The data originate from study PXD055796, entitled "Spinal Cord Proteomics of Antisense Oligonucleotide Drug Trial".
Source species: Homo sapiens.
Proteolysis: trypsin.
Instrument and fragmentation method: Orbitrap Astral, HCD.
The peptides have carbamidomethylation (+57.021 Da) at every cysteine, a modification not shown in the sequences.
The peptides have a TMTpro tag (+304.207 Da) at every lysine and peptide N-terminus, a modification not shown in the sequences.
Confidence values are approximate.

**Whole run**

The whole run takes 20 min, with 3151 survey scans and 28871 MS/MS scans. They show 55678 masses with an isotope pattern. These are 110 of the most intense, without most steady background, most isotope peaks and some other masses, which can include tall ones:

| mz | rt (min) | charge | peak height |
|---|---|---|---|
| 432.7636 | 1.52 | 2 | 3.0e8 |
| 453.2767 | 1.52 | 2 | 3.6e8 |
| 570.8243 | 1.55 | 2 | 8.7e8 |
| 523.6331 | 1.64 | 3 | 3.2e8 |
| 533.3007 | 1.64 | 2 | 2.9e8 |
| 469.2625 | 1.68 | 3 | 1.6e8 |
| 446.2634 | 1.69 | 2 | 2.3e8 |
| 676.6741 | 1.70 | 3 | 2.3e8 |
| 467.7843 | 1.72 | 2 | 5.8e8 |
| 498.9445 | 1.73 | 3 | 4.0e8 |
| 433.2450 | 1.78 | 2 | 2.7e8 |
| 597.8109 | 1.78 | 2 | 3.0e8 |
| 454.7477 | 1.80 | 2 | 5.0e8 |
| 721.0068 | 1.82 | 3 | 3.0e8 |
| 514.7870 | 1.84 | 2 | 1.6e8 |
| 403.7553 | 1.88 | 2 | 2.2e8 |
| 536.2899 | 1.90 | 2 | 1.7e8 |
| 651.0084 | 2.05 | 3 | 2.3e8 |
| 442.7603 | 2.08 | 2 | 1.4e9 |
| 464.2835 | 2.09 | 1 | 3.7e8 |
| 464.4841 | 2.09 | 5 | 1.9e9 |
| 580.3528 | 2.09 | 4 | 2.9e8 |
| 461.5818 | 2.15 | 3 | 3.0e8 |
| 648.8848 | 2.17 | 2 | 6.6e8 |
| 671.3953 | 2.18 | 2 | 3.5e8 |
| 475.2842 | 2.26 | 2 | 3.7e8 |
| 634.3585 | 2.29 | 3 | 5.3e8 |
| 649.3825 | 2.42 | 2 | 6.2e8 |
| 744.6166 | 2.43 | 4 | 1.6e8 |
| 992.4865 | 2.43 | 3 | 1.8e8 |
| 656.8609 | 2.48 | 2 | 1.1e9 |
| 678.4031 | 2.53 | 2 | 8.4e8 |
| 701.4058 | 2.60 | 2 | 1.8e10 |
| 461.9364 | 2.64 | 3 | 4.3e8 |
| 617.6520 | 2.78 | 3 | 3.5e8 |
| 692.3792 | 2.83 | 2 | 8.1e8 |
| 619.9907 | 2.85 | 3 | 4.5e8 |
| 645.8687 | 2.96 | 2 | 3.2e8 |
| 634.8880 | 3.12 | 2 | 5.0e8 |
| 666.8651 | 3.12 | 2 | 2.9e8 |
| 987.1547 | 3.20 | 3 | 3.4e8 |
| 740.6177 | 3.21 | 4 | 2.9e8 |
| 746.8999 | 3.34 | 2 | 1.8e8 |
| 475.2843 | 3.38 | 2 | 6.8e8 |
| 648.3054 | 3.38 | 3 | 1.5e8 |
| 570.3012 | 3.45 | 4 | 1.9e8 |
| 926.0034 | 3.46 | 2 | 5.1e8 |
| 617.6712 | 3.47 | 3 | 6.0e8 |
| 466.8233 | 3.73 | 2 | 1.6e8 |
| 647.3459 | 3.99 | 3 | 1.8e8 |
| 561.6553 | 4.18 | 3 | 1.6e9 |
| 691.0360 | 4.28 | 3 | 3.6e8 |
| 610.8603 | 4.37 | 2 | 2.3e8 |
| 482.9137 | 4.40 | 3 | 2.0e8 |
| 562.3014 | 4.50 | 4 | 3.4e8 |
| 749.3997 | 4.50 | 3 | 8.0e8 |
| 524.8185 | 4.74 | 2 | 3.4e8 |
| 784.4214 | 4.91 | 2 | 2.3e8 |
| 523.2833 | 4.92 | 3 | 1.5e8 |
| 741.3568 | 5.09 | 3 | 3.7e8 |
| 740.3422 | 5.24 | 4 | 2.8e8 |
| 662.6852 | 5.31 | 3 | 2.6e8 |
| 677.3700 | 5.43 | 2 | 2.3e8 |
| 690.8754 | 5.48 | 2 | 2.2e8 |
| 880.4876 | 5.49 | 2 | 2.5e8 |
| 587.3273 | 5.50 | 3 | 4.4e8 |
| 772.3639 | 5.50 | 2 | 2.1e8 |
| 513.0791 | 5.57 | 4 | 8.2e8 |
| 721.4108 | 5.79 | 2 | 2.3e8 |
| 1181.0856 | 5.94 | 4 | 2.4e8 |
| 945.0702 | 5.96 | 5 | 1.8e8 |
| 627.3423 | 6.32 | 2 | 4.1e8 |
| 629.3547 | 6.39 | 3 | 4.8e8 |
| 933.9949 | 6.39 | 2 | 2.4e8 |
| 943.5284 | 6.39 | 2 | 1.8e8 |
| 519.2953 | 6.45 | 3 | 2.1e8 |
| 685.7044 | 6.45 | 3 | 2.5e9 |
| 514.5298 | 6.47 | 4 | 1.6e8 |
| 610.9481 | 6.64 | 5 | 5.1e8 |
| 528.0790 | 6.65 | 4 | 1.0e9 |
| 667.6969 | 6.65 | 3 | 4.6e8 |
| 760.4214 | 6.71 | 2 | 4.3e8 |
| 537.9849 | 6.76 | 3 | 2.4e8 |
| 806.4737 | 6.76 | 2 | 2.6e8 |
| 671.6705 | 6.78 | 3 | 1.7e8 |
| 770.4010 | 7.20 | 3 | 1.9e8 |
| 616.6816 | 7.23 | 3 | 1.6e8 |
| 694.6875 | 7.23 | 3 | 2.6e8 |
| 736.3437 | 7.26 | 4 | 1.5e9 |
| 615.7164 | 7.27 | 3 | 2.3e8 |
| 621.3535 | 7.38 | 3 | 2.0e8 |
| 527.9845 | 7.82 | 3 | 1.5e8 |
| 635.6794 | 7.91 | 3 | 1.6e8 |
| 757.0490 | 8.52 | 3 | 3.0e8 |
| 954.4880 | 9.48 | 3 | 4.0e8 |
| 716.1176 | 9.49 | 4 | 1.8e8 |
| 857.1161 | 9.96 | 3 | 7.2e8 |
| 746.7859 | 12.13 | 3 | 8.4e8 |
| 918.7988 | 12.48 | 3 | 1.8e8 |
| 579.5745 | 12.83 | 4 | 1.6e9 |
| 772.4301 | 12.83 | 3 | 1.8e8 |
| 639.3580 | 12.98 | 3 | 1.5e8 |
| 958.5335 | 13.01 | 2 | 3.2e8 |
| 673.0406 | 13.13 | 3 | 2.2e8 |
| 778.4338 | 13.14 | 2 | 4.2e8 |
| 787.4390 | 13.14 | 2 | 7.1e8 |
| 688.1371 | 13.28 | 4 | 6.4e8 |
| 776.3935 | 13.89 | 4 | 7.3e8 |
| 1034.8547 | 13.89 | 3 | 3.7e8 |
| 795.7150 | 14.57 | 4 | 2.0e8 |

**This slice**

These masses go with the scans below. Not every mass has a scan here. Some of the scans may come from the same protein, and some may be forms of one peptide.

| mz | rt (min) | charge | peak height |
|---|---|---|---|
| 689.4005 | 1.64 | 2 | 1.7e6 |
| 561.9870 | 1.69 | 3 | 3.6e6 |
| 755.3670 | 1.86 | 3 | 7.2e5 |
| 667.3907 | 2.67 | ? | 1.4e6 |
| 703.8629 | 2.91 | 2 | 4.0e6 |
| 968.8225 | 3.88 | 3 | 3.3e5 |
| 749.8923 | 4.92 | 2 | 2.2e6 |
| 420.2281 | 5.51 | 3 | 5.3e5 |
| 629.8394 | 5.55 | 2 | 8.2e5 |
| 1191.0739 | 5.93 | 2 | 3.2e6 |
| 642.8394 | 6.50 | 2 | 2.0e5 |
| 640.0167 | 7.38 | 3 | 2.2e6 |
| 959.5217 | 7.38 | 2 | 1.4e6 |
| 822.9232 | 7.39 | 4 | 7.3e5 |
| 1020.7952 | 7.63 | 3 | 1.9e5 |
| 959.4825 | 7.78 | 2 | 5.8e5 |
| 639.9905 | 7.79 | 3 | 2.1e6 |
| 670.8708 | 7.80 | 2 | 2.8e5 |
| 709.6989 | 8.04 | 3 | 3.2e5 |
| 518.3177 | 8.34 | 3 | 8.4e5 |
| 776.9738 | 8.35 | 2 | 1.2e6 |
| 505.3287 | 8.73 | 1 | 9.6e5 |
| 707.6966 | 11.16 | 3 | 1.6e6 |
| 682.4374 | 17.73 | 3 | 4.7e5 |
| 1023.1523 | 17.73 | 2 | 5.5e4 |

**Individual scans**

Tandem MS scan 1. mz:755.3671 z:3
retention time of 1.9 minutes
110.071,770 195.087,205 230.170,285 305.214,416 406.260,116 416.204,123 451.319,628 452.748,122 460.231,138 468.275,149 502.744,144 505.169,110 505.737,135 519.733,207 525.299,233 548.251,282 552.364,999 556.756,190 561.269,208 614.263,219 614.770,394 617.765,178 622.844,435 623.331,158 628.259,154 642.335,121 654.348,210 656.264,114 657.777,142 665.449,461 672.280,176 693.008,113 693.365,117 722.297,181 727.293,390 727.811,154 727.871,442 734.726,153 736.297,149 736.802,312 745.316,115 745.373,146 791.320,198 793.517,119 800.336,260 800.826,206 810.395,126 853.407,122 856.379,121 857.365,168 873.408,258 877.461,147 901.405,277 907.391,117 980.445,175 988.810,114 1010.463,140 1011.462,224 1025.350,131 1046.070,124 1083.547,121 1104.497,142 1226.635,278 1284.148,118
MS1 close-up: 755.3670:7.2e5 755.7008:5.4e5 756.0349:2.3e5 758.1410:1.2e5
Assignment: YGESCHGCSEQITK (99%)
Protein: LIM domain kinase 1 (LIMK1, P53667)
Assignments: 110.071 [imm(H)], 195.087 [internal HG], 305.214 [cleaved tag], 451.319 [y1], 468.275 [b1], 505.169 [internal CSEQ], 519.733 [b6²⁺], 525.299 [b2], 548.251 [b7²⁺], 552.364 [y2], 628.259 [b8²⁺], 654.348 [b3], 665.449 [y3], 727.293 [b10-H2O²⁺], 736.297 [b10²⁺], 791.320 [b11-H2O²⁺], 793.517 [y4], 800.336 [b11²⁺], 873.408 [a5], 901.405 [b5], 907.391 [b13²⁺], 1226.635 [y8]

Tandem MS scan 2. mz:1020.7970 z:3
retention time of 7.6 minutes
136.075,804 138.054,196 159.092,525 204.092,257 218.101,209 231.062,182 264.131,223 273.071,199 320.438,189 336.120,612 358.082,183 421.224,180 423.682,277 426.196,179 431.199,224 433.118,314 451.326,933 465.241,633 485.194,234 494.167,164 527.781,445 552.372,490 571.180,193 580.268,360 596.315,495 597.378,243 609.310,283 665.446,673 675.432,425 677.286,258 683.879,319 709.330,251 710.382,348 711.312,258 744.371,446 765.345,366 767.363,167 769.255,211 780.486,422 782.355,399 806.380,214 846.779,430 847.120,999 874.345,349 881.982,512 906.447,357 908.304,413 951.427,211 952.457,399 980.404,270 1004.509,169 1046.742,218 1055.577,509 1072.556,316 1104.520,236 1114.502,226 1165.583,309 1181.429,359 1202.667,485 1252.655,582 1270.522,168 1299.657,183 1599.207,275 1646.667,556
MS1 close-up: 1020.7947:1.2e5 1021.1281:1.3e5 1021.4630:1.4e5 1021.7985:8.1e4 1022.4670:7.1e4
Assignment: CDQGWYGDACQYPTNCDLTK (99%)
Protein: Integrin beta-like protein 1 (ITGBL1, O95965)
Assignments: 136.075 [imm(Y)], 159.092 [imm(W)], 336.120 [internal YGD], 451.326 [y1], 465.241 [b1], 527.781 [y6²⁺], 552.372 [y2], 580.268 [b2], 665.446 [y3], 765.345 [b4], 780.486 [y4], 951.427 [b5], 1114.502 [b6], 1252.655 [y8]

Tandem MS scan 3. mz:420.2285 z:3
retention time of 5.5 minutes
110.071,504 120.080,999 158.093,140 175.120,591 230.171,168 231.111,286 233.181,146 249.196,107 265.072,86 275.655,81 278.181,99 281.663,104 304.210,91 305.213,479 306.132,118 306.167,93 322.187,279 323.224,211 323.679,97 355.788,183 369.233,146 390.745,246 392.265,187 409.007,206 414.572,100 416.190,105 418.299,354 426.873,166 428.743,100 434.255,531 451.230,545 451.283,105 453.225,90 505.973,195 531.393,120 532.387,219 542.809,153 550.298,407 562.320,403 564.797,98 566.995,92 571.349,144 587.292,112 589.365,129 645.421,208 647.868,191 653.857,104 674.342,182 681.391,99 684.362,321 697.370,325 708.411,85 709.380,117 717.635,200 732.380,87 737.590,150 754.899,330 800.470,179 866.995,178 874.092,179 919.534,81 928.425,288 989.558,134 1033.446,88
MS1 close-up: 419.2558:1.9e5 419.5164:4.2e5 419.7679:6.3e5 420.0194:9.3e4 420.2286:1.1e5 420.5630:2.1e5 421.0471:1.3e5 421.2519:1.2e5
Assignment: EQFVEFR (99%)
Protein: Calumenin (CALU, O43852)
Assignments: 120.080 [imm(F)], 158.093 [y1-NH3], 175.120 [y1], 275.655 [y4²⁺], 305.213 [cleaved tag], 322.187 [y2], 434.255 [b1], 451.230 [y3], 550.298 [y4], 562.320 [b2], 681.391 [a3], 697.370 [y5], 709.380 [b3]

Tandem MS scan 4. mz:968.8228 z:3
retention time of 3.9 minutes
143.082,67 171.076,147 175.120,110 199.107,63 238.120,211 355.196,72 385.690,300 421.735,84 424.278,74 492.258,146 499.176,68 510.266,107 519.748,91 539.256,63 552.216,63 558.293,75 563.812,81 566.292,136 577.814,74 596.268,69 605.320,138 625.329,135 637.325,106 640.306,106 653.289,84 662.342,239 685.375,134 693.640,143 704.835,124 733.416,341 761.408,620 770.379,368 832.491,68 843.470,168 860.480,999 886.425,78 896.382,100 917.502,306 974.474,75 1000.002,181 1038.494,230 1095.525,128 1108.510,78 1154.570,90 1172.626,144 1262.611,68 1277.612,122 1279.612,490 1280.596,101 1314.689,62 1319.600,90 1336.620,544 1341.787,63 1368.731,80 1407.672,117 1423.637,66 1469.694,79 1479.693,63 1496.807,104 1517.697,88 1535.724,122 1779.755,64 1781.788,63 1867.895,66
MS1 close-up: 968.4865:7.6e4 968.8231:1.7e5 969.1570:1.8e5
Assignment: not identified

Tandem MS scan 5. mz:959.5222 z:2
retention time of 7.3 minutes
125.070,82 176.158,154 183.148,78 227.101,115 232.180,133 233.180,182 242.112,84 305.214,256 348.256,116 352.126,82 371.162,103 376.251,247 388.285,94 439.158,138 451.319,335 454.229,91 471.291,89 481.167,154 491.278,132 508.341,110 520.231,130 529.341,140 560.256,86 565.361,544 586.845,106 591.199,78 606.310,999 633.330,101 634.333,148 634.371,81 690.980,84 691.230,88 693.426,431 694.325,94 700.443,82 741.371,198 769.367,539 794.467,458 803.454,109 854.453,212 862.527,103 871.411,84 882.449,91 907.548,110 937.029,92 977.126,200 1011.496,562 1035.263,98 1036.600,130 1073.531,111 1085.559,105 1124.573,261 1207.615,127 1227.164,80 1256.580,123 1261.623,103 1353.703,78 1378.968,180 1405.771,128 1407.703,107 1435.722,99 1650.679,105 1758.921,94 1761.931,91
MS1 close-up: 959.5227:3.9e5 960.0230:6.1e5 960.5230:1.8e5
Assignment: ADDYIEITGAGGK (99%)
Protein: Deoxynucleoside triphosphate triphosphohydrolase SAMHD1 (SAMHD1, Q9Y3Z3)
Assignments: 305.214 [cleaved tag], 348.256 [a1], 376.251 [b1], 451.319 [y1], 491.278 [b2], 508.341 [y2], 565.361 [y3], 606.310 [b3], 693.426 [y5], 741.371 [a4], 769.367 [b4], 794.467 [y6], 854.453 [a5], 882.449 [b5], 907.548 [y7], 1011.496 [b6], 1036.600 [y8], 1124.573 [b7], 1207.615 [b8-H2O], 1353.703 [b10]

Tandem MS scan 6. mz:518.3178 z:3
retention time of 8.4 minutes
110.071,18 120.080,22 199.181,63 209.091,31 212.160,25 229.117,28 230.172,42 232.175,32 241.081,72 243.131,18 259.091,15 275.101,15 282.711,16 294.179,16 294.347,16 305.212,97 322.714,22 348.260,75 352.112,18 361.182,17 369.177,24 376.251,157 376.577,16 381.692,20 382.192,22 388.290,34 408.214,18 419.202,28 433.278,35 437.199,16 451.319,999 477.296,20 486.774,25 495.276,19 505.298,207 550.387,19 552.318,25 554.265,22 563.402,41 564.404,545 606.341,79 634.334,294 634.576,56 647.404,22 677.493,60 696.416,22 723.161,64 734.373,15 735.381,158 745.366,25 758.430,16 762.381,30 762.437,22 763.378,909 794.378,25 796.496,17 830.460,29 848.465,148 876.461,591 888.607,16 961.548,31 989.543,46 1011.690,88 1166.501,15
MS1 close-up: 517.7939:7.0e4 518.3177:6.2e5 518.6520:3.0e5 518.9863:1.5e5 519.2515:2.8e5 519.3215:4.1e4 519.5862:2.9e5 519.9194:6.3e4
Assignment: AEEELLLK (99%)
Protein: MAP7 domain-containing protein 2 (MAP7D2, Q96T17)
Assignments: 241.081 [internal EE-H2O], 243.131 [internal EL], 259.091 [internal EE], 305.212 [cleaved tag], 348.260 [a1], 376.251 [b1], 451.319 [y1], 477.296 [a2], 505.298 [b2], 564.404 [y2], 606.341 [a3], 634.334 [b3], 677.493 [y3], 735.381 [a4], 745.366 [b4-H2O], 763.378 [b4], 848.465 [a5], 876.461 [b5], 961.548 [a6], 989.543 [b6]

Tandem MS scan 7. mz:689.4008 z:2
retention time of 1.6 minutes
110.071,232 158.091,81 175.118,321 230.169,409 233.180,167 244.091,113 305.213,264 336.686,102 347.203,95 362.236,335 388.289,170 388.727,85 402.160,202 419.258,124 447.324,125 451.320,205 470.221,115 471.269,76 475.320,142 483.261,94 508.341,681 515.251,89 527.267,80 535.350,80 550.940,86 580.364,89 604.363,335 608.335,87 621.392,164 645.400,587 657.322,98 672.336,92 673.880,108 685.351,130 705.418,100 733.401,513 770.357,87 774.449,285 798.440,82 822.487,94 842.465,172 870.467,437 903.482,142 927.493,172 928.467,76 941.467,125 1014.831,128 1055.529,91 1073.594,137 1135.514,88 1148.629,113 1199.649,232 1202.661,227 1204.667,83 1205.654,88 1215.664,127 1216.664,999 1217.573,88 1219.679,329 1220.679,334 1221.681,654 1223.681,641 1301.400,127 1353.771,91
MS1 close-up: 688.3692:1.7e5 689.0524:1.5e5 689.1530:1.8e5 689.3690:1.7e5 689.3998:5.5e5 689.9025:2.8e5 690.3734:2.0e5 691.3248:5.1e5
Assignment: no reliable match

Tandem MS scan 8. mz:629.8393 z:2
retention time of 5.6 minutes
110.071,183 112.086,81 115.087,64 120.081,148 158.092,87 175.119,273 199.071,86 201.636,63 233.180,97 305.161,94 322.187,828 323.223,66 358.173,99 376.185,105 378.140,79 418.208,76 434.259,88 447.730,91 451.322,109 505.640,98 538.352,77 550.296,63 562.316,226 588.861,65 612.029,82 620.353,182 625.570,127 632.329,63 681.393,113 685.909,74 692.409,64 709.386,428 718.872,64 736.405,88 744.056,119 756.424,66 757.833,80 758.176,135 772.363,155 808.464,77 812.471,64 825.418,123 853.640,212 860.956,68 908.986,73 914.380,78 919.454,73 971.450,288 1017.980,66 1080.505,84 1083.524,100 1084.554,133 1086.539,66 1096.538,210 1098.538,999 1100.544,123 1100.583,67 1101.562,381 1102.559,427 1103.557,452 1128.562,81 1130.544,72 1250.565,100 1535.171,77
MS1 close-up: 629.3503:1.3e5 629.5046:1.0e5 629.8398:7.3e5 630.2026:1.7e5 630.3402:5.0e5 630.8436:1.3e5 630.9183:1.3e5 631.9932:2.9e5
Same neutral mass as scan 3, at another charge and at about the same time. Recurring here: scan 3's b1, b2, b3, y1, y2 and y4.
Assignment: EQFVEFR (99%)
Protein: Calumenin (CALU, O43852)
Assignments: 112.086 [imm(R-NH3)], 120.081 [imm(F)], 158.092 [y1-NH3], 175.119 [y1], 305.161 [y2-NH3], 322.187 [y2], 358.173 [internal FVE-H2O], 376.185 [internal FVE], 434.259 [b1], 550.296 [y4], 562.316 [b2], 681.393 [a3], 709.386 [b3], 808.464 [b4], 825.418 [y6], 1084.554 [b6]

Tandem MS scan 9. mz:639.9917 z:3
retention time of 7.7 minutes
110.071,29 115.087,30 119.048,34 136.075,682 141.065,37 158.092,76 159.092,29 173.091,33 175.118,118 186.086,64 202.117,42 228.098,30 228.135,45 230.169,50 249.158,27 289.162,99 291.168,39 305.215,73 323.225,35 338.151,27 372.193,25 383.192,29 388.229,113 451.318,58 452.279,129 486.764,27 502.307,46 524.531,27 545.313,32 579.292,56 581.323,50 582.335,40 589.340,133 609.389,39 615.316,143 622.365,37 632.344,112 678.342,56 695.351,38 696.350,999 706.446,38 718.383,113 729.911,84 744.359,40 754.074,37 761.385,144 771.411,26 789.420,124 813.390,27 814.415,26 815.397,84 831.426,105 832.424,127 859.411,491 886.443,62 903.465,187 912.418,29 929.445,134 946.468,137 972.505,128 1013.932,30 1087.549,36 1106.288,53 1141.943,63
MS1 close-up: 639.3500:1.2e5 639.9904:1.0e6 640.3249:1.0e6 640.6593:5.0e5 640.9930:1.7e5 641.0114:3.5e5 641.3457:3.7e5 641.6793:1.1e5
Assignment: FEDYLNAESR[Deamidated]VNR (90%)
Protein: Septin-7 (SEPTIN7, Q16181)
Assignments: 136.075 [imm(Y)], 158.092 [y1-NH3], 175.118 [y1], 186.086 [internal NA], 228.135 [internal LN], 289.162 [y2], 305.215 [cleaved tag], 372.193 [y6-H2O²⁺], 388.229 [y3], 452.279 [b1], 545.313 [y4], 581.323 [b2], 615.316 [y5-NH3], 632.344 [y5], 678.342 [b3-H2O], 696.350 [b3], 744.359 [y6-NH3], 761.385 [y6], 814.415 [y7-H2O], 815.397 [b11²⁺], 832.424 [y7], 859.411 [b4], 929.445 [y8-NH3], 946.468 [y8], 972.505 [b5]

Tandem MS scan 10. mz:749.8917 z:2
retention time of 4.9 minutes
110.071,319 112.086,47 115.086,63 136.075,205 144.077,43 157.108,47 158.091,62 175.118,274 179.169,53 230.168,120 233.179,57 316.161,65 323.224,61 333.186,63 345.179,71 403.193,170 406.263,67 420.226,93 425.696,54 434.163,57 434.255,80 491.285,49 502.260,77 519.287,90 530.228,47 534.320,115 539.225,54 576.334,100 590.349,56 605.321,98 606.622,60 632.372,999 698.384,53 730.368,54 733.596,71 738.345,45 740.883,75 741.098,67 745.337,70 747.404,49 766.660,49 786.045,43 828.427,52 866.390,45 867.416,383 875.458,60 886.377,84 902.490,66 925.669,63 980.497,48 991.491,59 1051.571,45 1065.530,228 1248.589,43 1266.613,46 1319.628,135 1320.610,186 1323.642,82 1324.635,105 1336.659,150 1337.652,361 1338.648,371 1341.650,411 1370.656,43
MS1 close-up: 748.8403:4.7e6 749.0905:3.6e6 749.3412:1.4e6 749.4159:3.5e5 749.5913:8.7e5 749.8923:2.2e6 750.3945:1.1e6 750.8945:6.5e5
Assignment: EGNFDIVSGTR (99%)
Protein: Dolichol-phosphate mannosyltransferase subunit 1 (DPM1, O60762)
Assignments: 112.086 [imm(R-NH3)], 157.108 [y1-H2O], 158.091 [y1-NH3], 175.118 [y1], 316.161 [y3-NH3], 333.186 [y3], 345.179 [internal VSGT], 403.193 [y4-NH3], 406.263 [a1], 420.226 [y4], 434.255 [b1], 491.285 [b2], 502.260 [y5-NH3], 519.287 [y5], 605.321 [b3], 632.372 [y6], 730.368 [y7-NH3], 740.883 [precursor-H2O²⁺], 747.404 [y7], 867.416 [b5], 980.497 [b6], 991.491 [y9-NH3], 1065.530 [y10]

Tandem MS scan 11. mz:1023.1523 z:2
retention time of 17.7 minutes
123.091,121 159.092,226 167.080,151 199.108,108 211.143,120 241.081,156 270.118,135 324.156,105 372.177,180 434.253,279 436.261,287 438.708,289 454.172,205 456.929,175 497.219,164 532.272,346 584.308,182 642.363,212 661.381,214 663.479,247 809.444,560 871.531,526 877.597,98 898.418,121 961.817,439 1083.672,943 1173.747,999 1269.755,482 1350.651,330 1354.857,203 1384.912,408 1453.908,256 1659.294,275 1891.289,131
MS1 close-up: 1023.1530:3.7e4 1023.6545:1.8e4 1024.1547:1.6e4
Assignment: ENLPLIVWLLVK (99%)
Protein: Dolichol-phosphate mannosyltransferase subunit 1 (DPM1, O60762)
Assignments: 159.092 [imm(W)], 434.253 [b1], 661.381 [b3], 663.479 [y3], 871.531 [b5], 1083.672 [b7], 1269.755 [b8], 1384.912 [y9]

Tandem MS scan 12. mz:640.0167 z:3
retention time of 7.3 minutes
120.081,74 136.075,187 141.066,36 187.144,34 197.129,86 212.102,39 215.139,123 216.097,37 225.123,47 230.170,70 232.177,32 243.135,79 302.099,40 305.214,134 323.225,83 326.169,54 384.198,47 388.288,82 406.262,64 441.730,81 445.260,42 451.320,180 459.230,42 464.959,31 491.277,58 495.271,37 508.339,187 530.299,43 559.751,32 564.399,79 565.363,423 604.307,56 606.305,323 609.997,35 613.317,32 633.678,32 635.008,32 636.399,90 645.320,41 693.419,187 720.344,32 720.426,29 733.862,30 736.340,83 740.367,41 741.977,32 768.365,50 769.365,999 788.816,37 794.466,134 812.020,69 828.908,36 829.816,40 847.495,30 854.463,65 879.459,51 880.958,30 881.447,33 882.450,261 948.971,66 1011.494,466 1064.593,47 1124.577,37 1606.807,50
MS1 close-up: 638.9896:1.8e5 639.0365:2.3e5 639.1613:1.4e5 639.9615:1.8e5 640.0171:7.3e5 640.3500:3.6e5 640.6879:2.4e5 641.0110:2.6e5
The same neutral mass as scan 5, at another charge and at about the same time. Recurring here: that scan's b5, b6, b7, y1, y2, y3, y5 and y6.
Assignment: ADDYIEITGAGGK (99%)
Protein: Deoxynucleoside triphosphate triphosphohydrolase SAMHD1 (SAMHD1, Q9Y3Z3)
Assignments: 136.075 [imm(Y)], 187.144 [internal IT-CO], 197.129 [internal IT-H2O], 215.139 [internal IT], 225.123 [internal IE-H2O], 243.135 [internal IE], 305.214 [cleaved tag], 451.320 [y1], 491.277 [b2], 508.339 [y2], 565.363 [y3], 606.305 [b3], 636.399 [y4], 693.419 [y5], 769.365 [b4], 794.466 [y6], 882.450 [b5], 1011.494 [b6], 1124.577 [b7]

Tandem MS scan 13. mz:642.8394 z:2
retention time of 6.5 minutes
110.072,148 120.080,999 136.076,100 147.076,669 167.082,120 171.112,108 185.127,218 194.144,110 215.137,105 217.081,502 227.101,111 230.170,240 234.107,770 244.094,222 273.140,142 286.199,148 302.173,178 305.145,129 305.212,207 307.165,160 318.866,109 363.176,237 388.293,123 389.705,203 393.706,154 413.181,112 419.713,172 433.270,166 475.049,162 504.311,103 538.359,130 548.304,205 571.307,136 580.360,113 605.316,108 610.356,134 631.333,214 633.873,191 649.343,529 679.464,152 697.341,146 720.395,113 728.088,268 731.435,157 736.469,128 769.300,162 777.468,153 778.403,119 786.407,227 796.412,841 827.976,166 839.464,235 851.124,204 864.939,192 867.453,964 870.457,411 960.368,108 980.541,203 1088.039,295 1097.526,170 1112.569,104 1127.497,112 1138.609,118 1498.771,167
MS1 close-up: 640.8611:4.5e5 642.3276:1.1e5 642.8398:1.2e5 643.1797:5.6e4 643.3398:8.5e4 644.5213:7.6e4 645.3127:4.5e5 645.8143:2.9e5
Assignment: QDTFALASQ (99%)
Protein: 3-ketoacyl-CoA thiolase, peroxisomal (ACAA1, P09110)
Assignments: 120.080 [imm(F)], 147.076 [y1], 185.127 [internal AL], 217.081 [y2-NH3], 234.107 [y2], 305.145 [y3], 305.212 [cleaved tag], 433.270 [b1], 548.304 [b2], 631.333 [b3-H2O], 649.343 [b3], 778.403 [b4-H2O], 796.412 [b4], 867.453 [b5], 980.541 [b6], 1138.609 [b8]

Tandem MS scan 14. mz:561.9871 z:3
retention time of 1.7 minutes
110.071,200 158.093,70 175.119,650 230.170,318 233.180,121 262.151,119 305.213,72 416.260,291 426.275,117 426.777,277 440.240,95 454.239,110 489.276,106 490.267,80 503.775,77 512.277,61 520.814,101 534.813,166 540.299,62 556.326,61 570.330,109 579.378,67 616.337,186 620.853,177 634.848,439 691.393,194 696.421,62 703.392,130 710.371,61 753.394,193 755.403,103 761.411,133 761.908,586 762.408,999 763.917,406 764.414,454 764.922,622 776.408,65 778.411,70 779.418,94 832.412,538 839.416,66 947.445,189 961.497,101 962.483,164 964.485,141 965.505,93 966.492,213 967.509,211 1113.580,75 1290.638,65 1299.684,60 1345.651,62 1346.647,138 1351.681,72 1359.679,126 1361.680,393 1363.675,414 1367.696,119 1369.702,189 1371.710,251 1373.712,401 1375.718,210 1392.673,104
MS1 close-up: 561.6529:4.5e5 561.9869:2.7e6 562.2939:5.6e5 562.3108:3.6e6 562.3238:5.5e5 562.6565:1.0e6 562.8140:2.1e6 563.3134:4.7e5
Assignment: KDSEAELQR (99%)
Protein: Septin-7 (SEPTIN7, Q16181)
Assignments: 158.093 [y1-NH3], 175.119 [y1], 305.213 [cleaved tag], 416.260 [y3], 426.777 [b2²⁺], 534.813 [b4²⁺], 570.330 [b5²⁺], 616.337 [y5], 634.848 [b6²⁺], 691.393 [b7²⁺], 832.412 [y7], 947.445 [y8]

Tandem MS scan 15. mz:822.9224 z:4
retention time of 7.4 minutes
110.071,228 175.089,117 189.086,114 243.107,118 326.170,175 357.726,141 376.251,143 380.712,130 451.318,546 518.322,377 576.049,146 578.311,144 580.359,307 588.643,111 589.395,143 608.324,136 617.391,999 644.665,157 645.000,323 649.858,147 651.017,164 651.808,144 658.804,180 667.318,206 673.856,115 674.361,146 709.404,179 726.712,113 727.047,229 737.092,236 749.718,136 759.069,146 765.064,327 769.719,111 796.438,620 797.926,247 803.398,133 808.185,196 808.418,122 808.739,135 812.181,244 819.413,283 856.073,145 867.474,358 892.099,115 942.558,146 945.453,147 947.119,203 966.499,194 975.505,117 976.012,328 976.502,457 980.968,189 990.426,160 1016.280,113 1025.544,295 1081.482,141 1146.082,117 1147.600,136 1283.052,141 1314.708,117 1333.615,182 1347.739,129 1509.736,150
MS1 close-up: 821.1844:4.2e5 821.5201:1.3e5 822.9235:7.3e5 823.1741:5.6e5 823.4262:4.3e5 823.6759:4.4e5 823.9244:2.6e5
Assignment: AAAVPVEFQEHHLSEVQNMASEEK (90%)
Protein: Isocitrate dehydrogenase [NAD] subunit beta, mitochondrial (IDH3B, O43837)
Assignments: 110.071 [imm(H)], 326.170 [internal PVE], 376.251 [b1], 451.318 [y1], 518.322 [b3], 580.359 [y2], 589.395 [a4], 617.391 [b4], 709.404 [y3], 796.438 [y4], 867.474 [y5], 942.558 [b7], 966.499 [b15-H2O²⁺], 975.505 [b15²⁺], 1146.082 [b18²⁺]

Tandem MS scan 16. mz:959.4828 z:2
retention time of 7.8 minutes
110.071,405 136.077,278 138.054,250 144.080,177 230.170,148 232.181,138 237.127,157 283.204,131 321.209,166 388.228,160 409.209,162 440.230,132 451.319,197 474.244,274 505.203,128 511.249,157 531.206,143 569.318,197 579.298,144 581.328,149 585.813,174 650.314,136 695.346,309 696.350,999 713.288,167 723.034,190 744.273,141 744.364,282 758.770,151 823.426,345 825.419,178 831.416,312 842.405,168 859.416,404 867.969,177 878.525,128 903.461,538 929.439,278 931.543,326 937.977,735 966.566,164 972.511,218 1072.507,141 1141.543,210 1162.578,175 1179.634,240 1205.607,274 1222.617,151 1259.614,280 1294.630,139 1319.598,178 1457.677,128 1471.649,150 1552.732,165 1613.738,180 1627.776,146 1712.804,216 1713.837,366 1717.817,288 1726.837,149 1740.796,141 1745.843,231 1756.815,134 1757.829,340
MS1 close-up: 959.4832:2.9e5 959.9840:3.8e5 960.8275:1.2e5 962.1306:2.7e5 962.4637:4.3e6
Assignment: FEDYLNAESR[Deamidated]VNR (15%) or FEDYLNAESRVN[Deamidated]R (10%)
These differ only in where the modification sits.
Protein: Septin-7 (SEPTIN7, Q16181), if the peptide is right
Assignments (best match): 136.077 [imm(Y)], 388.228 [y3], 581.328 [b2], 696.350 [b3], 744.364 [y6-NH3], 831.416 [a4], 859.416 [b4], 929.439 [y8-NH3], 972.511 [b5], 1205.607 [y10-NH3], 1222.617 [y10], 1726.837 [b12-NH3]

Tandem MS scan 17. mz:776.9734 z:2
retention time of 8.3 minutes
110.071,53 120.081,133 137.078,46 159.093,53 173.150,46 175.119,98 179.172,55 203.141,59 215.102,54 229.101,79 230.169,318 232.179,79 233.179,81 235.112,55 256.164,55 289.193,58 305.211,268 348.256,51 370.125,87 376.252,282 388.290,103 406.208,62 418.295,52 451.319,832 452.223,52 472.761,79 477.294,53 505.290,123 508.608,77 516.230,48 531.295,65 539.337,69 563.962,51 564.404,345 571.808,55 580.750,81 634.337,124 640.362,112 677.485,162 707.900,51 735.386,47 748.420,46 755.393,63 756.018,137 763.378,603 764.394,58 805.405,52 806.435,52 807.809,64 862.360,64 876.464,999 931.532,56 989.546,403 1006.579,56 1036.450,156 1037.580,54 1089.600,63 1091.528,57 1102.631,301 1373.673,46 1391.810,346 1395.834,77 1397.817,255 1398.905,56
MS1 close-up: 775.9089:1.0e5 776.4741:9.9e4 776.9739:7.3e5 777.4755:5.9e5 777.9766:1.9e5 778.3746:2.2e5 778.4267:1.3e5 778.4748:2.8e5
The same neutral mass as scan 6, at another charge and at about the same time. Recurring here: scan 6's b2, b3, b4, b5, b6, y1, y2 and y3.
Assignment: AEEELLLK (99%)
Protein: MAP7 domain-containing protein 2 (MAP7D2, Q96T17)
Assignments: 305.211 [cleaved tag], 348.256 [a1], 376.252 [b1], 451.319 [y1], 477.294 [a2], 505.290 [b2], 564.404 [y2], 634.337 [b3], 677.485 [y3], 735.386 [a4], 763.378 [b4], 876.464 [b5], 989.546 [b6], 1102.631 [b7]

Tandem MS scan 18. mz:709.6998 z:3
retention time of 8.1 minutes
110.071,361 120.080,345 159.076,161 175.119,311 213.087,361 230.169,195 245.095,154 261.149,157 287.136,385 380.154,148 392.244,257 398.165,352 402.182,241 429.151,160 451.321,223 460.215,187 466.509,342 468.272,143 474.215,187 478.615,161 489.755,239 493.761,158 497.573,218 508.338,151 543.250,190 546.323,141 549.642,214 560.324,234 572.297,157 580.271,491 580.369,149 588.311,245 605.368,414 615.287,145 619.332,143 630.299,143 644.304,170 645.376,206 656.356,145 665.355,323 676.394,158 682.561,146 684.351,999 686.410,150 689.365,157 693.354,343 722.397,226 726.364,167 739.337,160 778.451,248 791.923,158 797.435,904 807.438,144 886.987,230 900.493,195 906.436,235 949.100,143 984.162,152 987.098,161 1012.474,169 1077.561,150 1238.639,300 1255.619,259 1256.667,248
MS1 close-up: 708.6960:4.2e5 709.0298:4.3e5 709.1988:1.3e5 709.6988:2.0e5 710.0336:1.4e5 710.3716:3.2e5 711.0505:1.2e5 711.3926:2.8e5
Assignment: no peptide assigned

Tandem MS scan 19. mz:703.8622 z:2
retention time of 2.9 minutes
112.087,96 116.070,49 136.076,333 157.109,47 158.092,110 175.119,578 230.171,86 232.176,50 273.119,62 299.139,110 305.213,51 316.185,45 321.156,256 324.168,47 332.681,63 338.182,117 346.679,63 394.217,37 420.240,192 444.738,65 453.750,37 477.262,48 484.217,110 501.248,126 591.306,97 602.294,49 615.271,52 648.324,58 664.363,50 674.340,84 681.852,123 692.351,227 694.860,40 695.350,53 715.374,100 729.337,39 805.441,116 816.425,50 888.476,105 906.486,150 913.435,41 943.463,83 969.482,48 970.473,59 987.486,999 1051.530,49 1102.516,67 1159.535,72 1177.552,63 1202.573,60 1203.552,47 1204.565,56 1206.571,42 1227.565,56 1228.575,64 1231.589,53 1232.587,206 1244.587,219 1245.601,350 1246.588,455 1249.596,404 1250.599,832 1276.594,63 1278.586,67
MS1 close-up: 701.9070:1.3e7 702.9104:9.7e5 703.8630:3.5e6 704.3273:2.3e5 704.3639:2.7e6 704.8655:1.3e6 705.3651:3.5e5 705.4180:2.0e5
Assignment: DGNTLTYYR (99%)
Protein: Complement component C9 (C9, P02748)
Assignments: 112.087 [imm(R-NH3)], 136.076 [imm(Y)], 157.109 [y1-H2O], 158.092 [y1-NH3], 175.119 [y1], 273.119 [internal GNT], 305.213 [cleaved tag], 316.185 [internal TLT], 321.156 [y2-NH3], 338.182 [y2], 420.240 [b1], 477.262 [b2], 484.217 [y3-NH3], 501.248 [y3], 591.306 [b3], 602.294 [y4], 674.340 [b4-H2O], 692.351 [b4], 694.860 [precursor-H2O²⁺], 695.350 [precursor-NH3²⁺], 715.374 [y5], 805.441 [b5], 816.425 [y6], 888.476 [b6-H2O], 906.486 [b6], 913.435 [y7-NH3], 969.482 [y8-H2O], 970.473 [y8-NH3], 987.486 [y8], 1051.530 [b7-H2O]

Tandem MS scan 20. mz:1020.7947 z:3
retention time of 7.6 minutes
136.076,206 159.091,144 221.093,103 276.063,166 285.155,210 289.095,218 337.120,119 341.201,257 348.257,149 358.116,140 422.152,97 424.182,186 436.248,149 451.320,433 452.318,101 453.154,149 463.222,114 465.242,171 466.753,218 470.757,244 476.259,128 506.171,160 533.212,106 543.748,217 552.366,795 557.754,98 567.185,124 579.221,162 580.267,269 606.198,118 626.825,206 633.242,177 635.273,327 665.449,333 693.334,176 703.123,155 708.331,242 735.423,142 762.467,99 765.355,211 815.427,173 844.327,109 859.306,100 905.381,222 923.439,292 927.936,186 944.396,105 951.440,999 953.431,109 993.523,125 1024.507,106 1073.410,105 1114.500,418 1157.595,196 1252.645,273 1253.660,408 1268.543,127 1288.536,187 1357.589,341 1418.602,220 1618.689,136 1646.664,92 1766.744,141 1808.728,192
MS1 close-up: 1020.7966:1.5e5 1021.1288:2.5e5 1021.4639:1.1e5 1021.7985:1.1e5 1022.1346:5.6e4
Same precursor as scan 2 and at about the same time. Recurring here: that scan's b2, b4, b5, b6, y1, y2, y3 and y8.
Assignment: CDQGWYGDACQYPTNCDLTK (99%)
Protein: Integrin beta-like protein 1 (ITGBL1, O95965)
Assignments: 136.076 [imm(Y)], 159.091 [imm(W)], 221.093 [internal YG], 276.063 [internal CD], 289.095 [internal CQ], 451.320 [y1], 465.242 [b1], 470.757 [y5²⁺], 552.366 [y2], 580.267 [b2], 626.825 [y8²⁺], 665.449 [y3], 708.331 [b3], 762.467 [y4-H2O], 765.355 [b4], 923.439 [a5], 951.440 [b5], 1114.500 [b6], 1252.645 [y8], 1268.543 [b8-H2O], 1357.589 [b9], 1808.728 [b12]

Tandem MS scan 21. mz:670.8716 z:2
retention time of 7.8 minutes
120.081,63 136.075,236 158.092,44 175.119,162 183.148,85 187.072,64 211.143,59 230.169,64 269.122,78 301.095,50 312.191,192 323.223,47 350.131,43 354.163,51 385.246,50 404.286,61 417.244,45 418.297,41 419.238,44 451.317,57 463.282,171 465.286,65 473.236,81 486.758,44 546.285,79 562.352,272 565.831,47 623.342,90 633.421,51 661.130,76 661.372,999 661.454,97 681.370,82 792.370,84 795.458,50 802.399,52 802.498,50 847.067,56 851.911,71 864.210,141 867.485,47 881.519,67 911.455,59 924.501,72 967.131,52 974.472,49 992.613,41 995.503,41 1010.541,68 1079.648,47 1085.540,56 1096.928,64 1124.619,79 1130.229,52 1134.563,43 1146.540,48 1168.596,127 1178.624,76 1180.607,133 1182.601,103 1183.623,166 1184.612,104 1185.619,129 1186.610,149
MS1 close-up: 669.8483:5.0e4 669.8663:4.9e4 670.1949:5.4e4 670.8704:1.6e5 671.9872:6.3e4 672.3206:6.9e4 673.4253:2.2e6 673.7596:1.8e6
Assignment: LTFEELER (60%)
Protein: Nexilin (NEXN, Q0ZGT2), if the peptide is right
Assignments: 120.081 [imm(F)], 158.092 [y1-NH3], 175.119 [y1], 417.244 [y3], 418.297 [b1], 546.285 [y4], 795.458 [b4], 924.501 [b5]

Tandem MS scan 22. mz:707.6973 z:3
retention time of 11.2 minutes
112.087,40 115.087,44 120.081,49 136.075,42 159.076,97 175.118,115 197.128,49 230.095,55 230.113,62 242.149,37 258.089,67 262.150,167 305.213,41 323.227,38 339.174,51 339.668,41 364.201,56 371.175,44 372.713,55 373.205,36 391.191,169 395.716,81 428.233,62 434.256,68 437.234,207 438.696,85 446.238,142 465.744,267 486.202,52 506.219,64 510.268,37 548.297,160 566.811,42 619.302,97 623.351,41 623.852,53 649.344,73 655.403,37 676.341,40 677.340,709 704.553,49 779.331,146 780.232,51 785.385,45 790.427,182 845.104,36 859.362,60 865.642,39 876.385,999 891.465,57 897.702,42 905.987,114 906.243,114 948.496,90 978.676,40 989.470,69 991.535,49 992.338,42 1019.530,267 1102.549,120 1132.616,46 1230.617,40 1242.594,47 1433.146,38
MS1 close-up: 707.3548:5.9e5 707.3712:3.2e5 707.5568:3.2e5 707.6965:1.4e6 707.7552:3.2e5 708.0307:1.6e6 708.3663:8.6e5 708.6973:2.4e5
Assignment: ENEITGALLPCLDESR (99%)
Protein: Deoxynucleoside triphosphate triphosphohydrolase SAMHD1 (SAMHD1, Q9Y3Z3)
Assignments: 112.087 [imm(R-NH3)], 159.076 [internal TG], 175.118 [y1], 230.095 [internal PC-CO], 230.113 [internal TGA], 242.149 [internal GAL], 258.089 [internal PC], 262.150 [y2], 305.213 [cleaved tag], 371.175 [internal LPC], 391.191 [y3], 434.256 [b1], 438.696 [y7²⁺], 486.202 [internal PCLD], 506.219 [y4], 548.297 [b2], 619.302 [y5], 649.344 [a3], 677.340 [b3], 779.331 [y6], 790.427 [b4], 859.362 [y7-NH3], 876.385 [y7], 891.465 [b5], 948.496 [b6], 989.470 [y8], 991.535 [a7], 1019.530 [b7], 1102.549 [y9], 1132.616 [b8], 1230.617 [y11]

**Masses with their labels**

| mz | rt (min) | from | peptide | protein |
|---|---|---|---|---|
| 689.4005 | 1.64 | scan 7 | unknown | - |
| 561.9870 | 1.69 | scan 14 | KDSEAELQR | SEPTIN7 |
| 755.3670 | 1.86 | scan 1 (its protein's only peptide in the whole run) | YGESCHGCSEQITK | LIMK1 (rests on one peptide) |
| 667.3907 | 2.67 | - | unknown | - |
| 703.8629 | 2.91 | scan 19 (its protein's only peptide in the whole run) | DGNTLTYYR | C9 (rests on one peptide) |
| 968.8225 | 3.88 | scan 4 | unknown | - |
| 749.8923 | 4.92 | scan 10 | EGNFDIVSGTR | DPM1 |
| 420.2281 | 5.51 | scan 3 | EQFVEFR | CALU |
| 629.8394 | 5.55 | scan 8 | EQFVEFR | CALU |
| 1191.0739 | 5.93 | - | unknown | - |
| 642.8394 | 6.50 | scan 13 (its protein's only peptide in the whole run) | QDTFALASQ | ACAA1 (rests on one peptide) |
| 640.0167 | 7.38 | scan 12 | ADDYIEITGAGGK | SAMHD1 |
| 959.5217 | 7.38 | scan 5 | ADDYIEITGAGGK | SAMHD1 |
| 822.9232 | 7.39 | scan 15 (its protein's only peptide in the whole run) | AAAVPVEFQEHHLSEVQNMASEEK | IDH3B (rests on one peptide) |
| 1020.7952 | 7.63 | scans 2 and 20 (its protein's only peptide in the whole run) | CDQGWYGDACQYPTNCDLTK | ITGBL1 (rests on one peptide) |
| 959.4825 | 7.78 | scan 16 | FEDYLNAESR[Deamidated]VNR (only a guess) | SEPTIN7, if the peptide is right |
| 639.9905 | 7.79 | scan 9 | FEDYLNAESR[Deamidated]VNR | SEPTIN7 |
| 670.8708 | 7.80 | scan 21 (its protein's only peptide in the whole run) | LTFEELER (uncertain) | NEXN, if the peptide is right (rests on one peptide) |
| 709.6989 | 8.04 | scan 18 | unknown | - |
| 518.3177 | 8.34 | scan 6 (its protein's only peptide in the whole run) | AEEELLLK | MAP7D2 (rests on one peptide) |
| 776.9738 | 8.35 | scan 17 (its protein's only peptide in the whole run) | AEEELLLK | MAP7D2 (rests on one peptide) |
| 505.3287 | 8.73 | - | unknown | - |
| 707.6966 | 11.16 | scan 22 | ENEITGALLPCLDESR | SAMHD1 |
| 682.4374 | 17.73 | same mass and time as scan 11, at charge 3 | ENLPLIVWLLVK | DPM1 |
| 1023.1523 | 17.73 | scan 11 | ENLPLIVWLLVK | DPM1 |

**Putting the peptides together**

- Scans 5, 12 and 22: 2 peptides of Deoxynucleoside triphosphate triphosphohydrolase SAMHD1 (SAMHD1, Q9Y3Z3). These scans cover residues 70-85 and 393-405 of its 626 residues.
- Scans 9 and 14: 2 peptides of Septin-7 (SEPTIN7, Q16181). These scans cover residues 138-150 and 373-381 of its 437 residues. Scan 16 may belong here too.
- Scans 10 and 11: 2 peptides of Dolichol-phosphate mannosyltransferase subunit 1 (DPM1, O60762). These scans cover residues 38-49 and 137-147 of its 260 residues.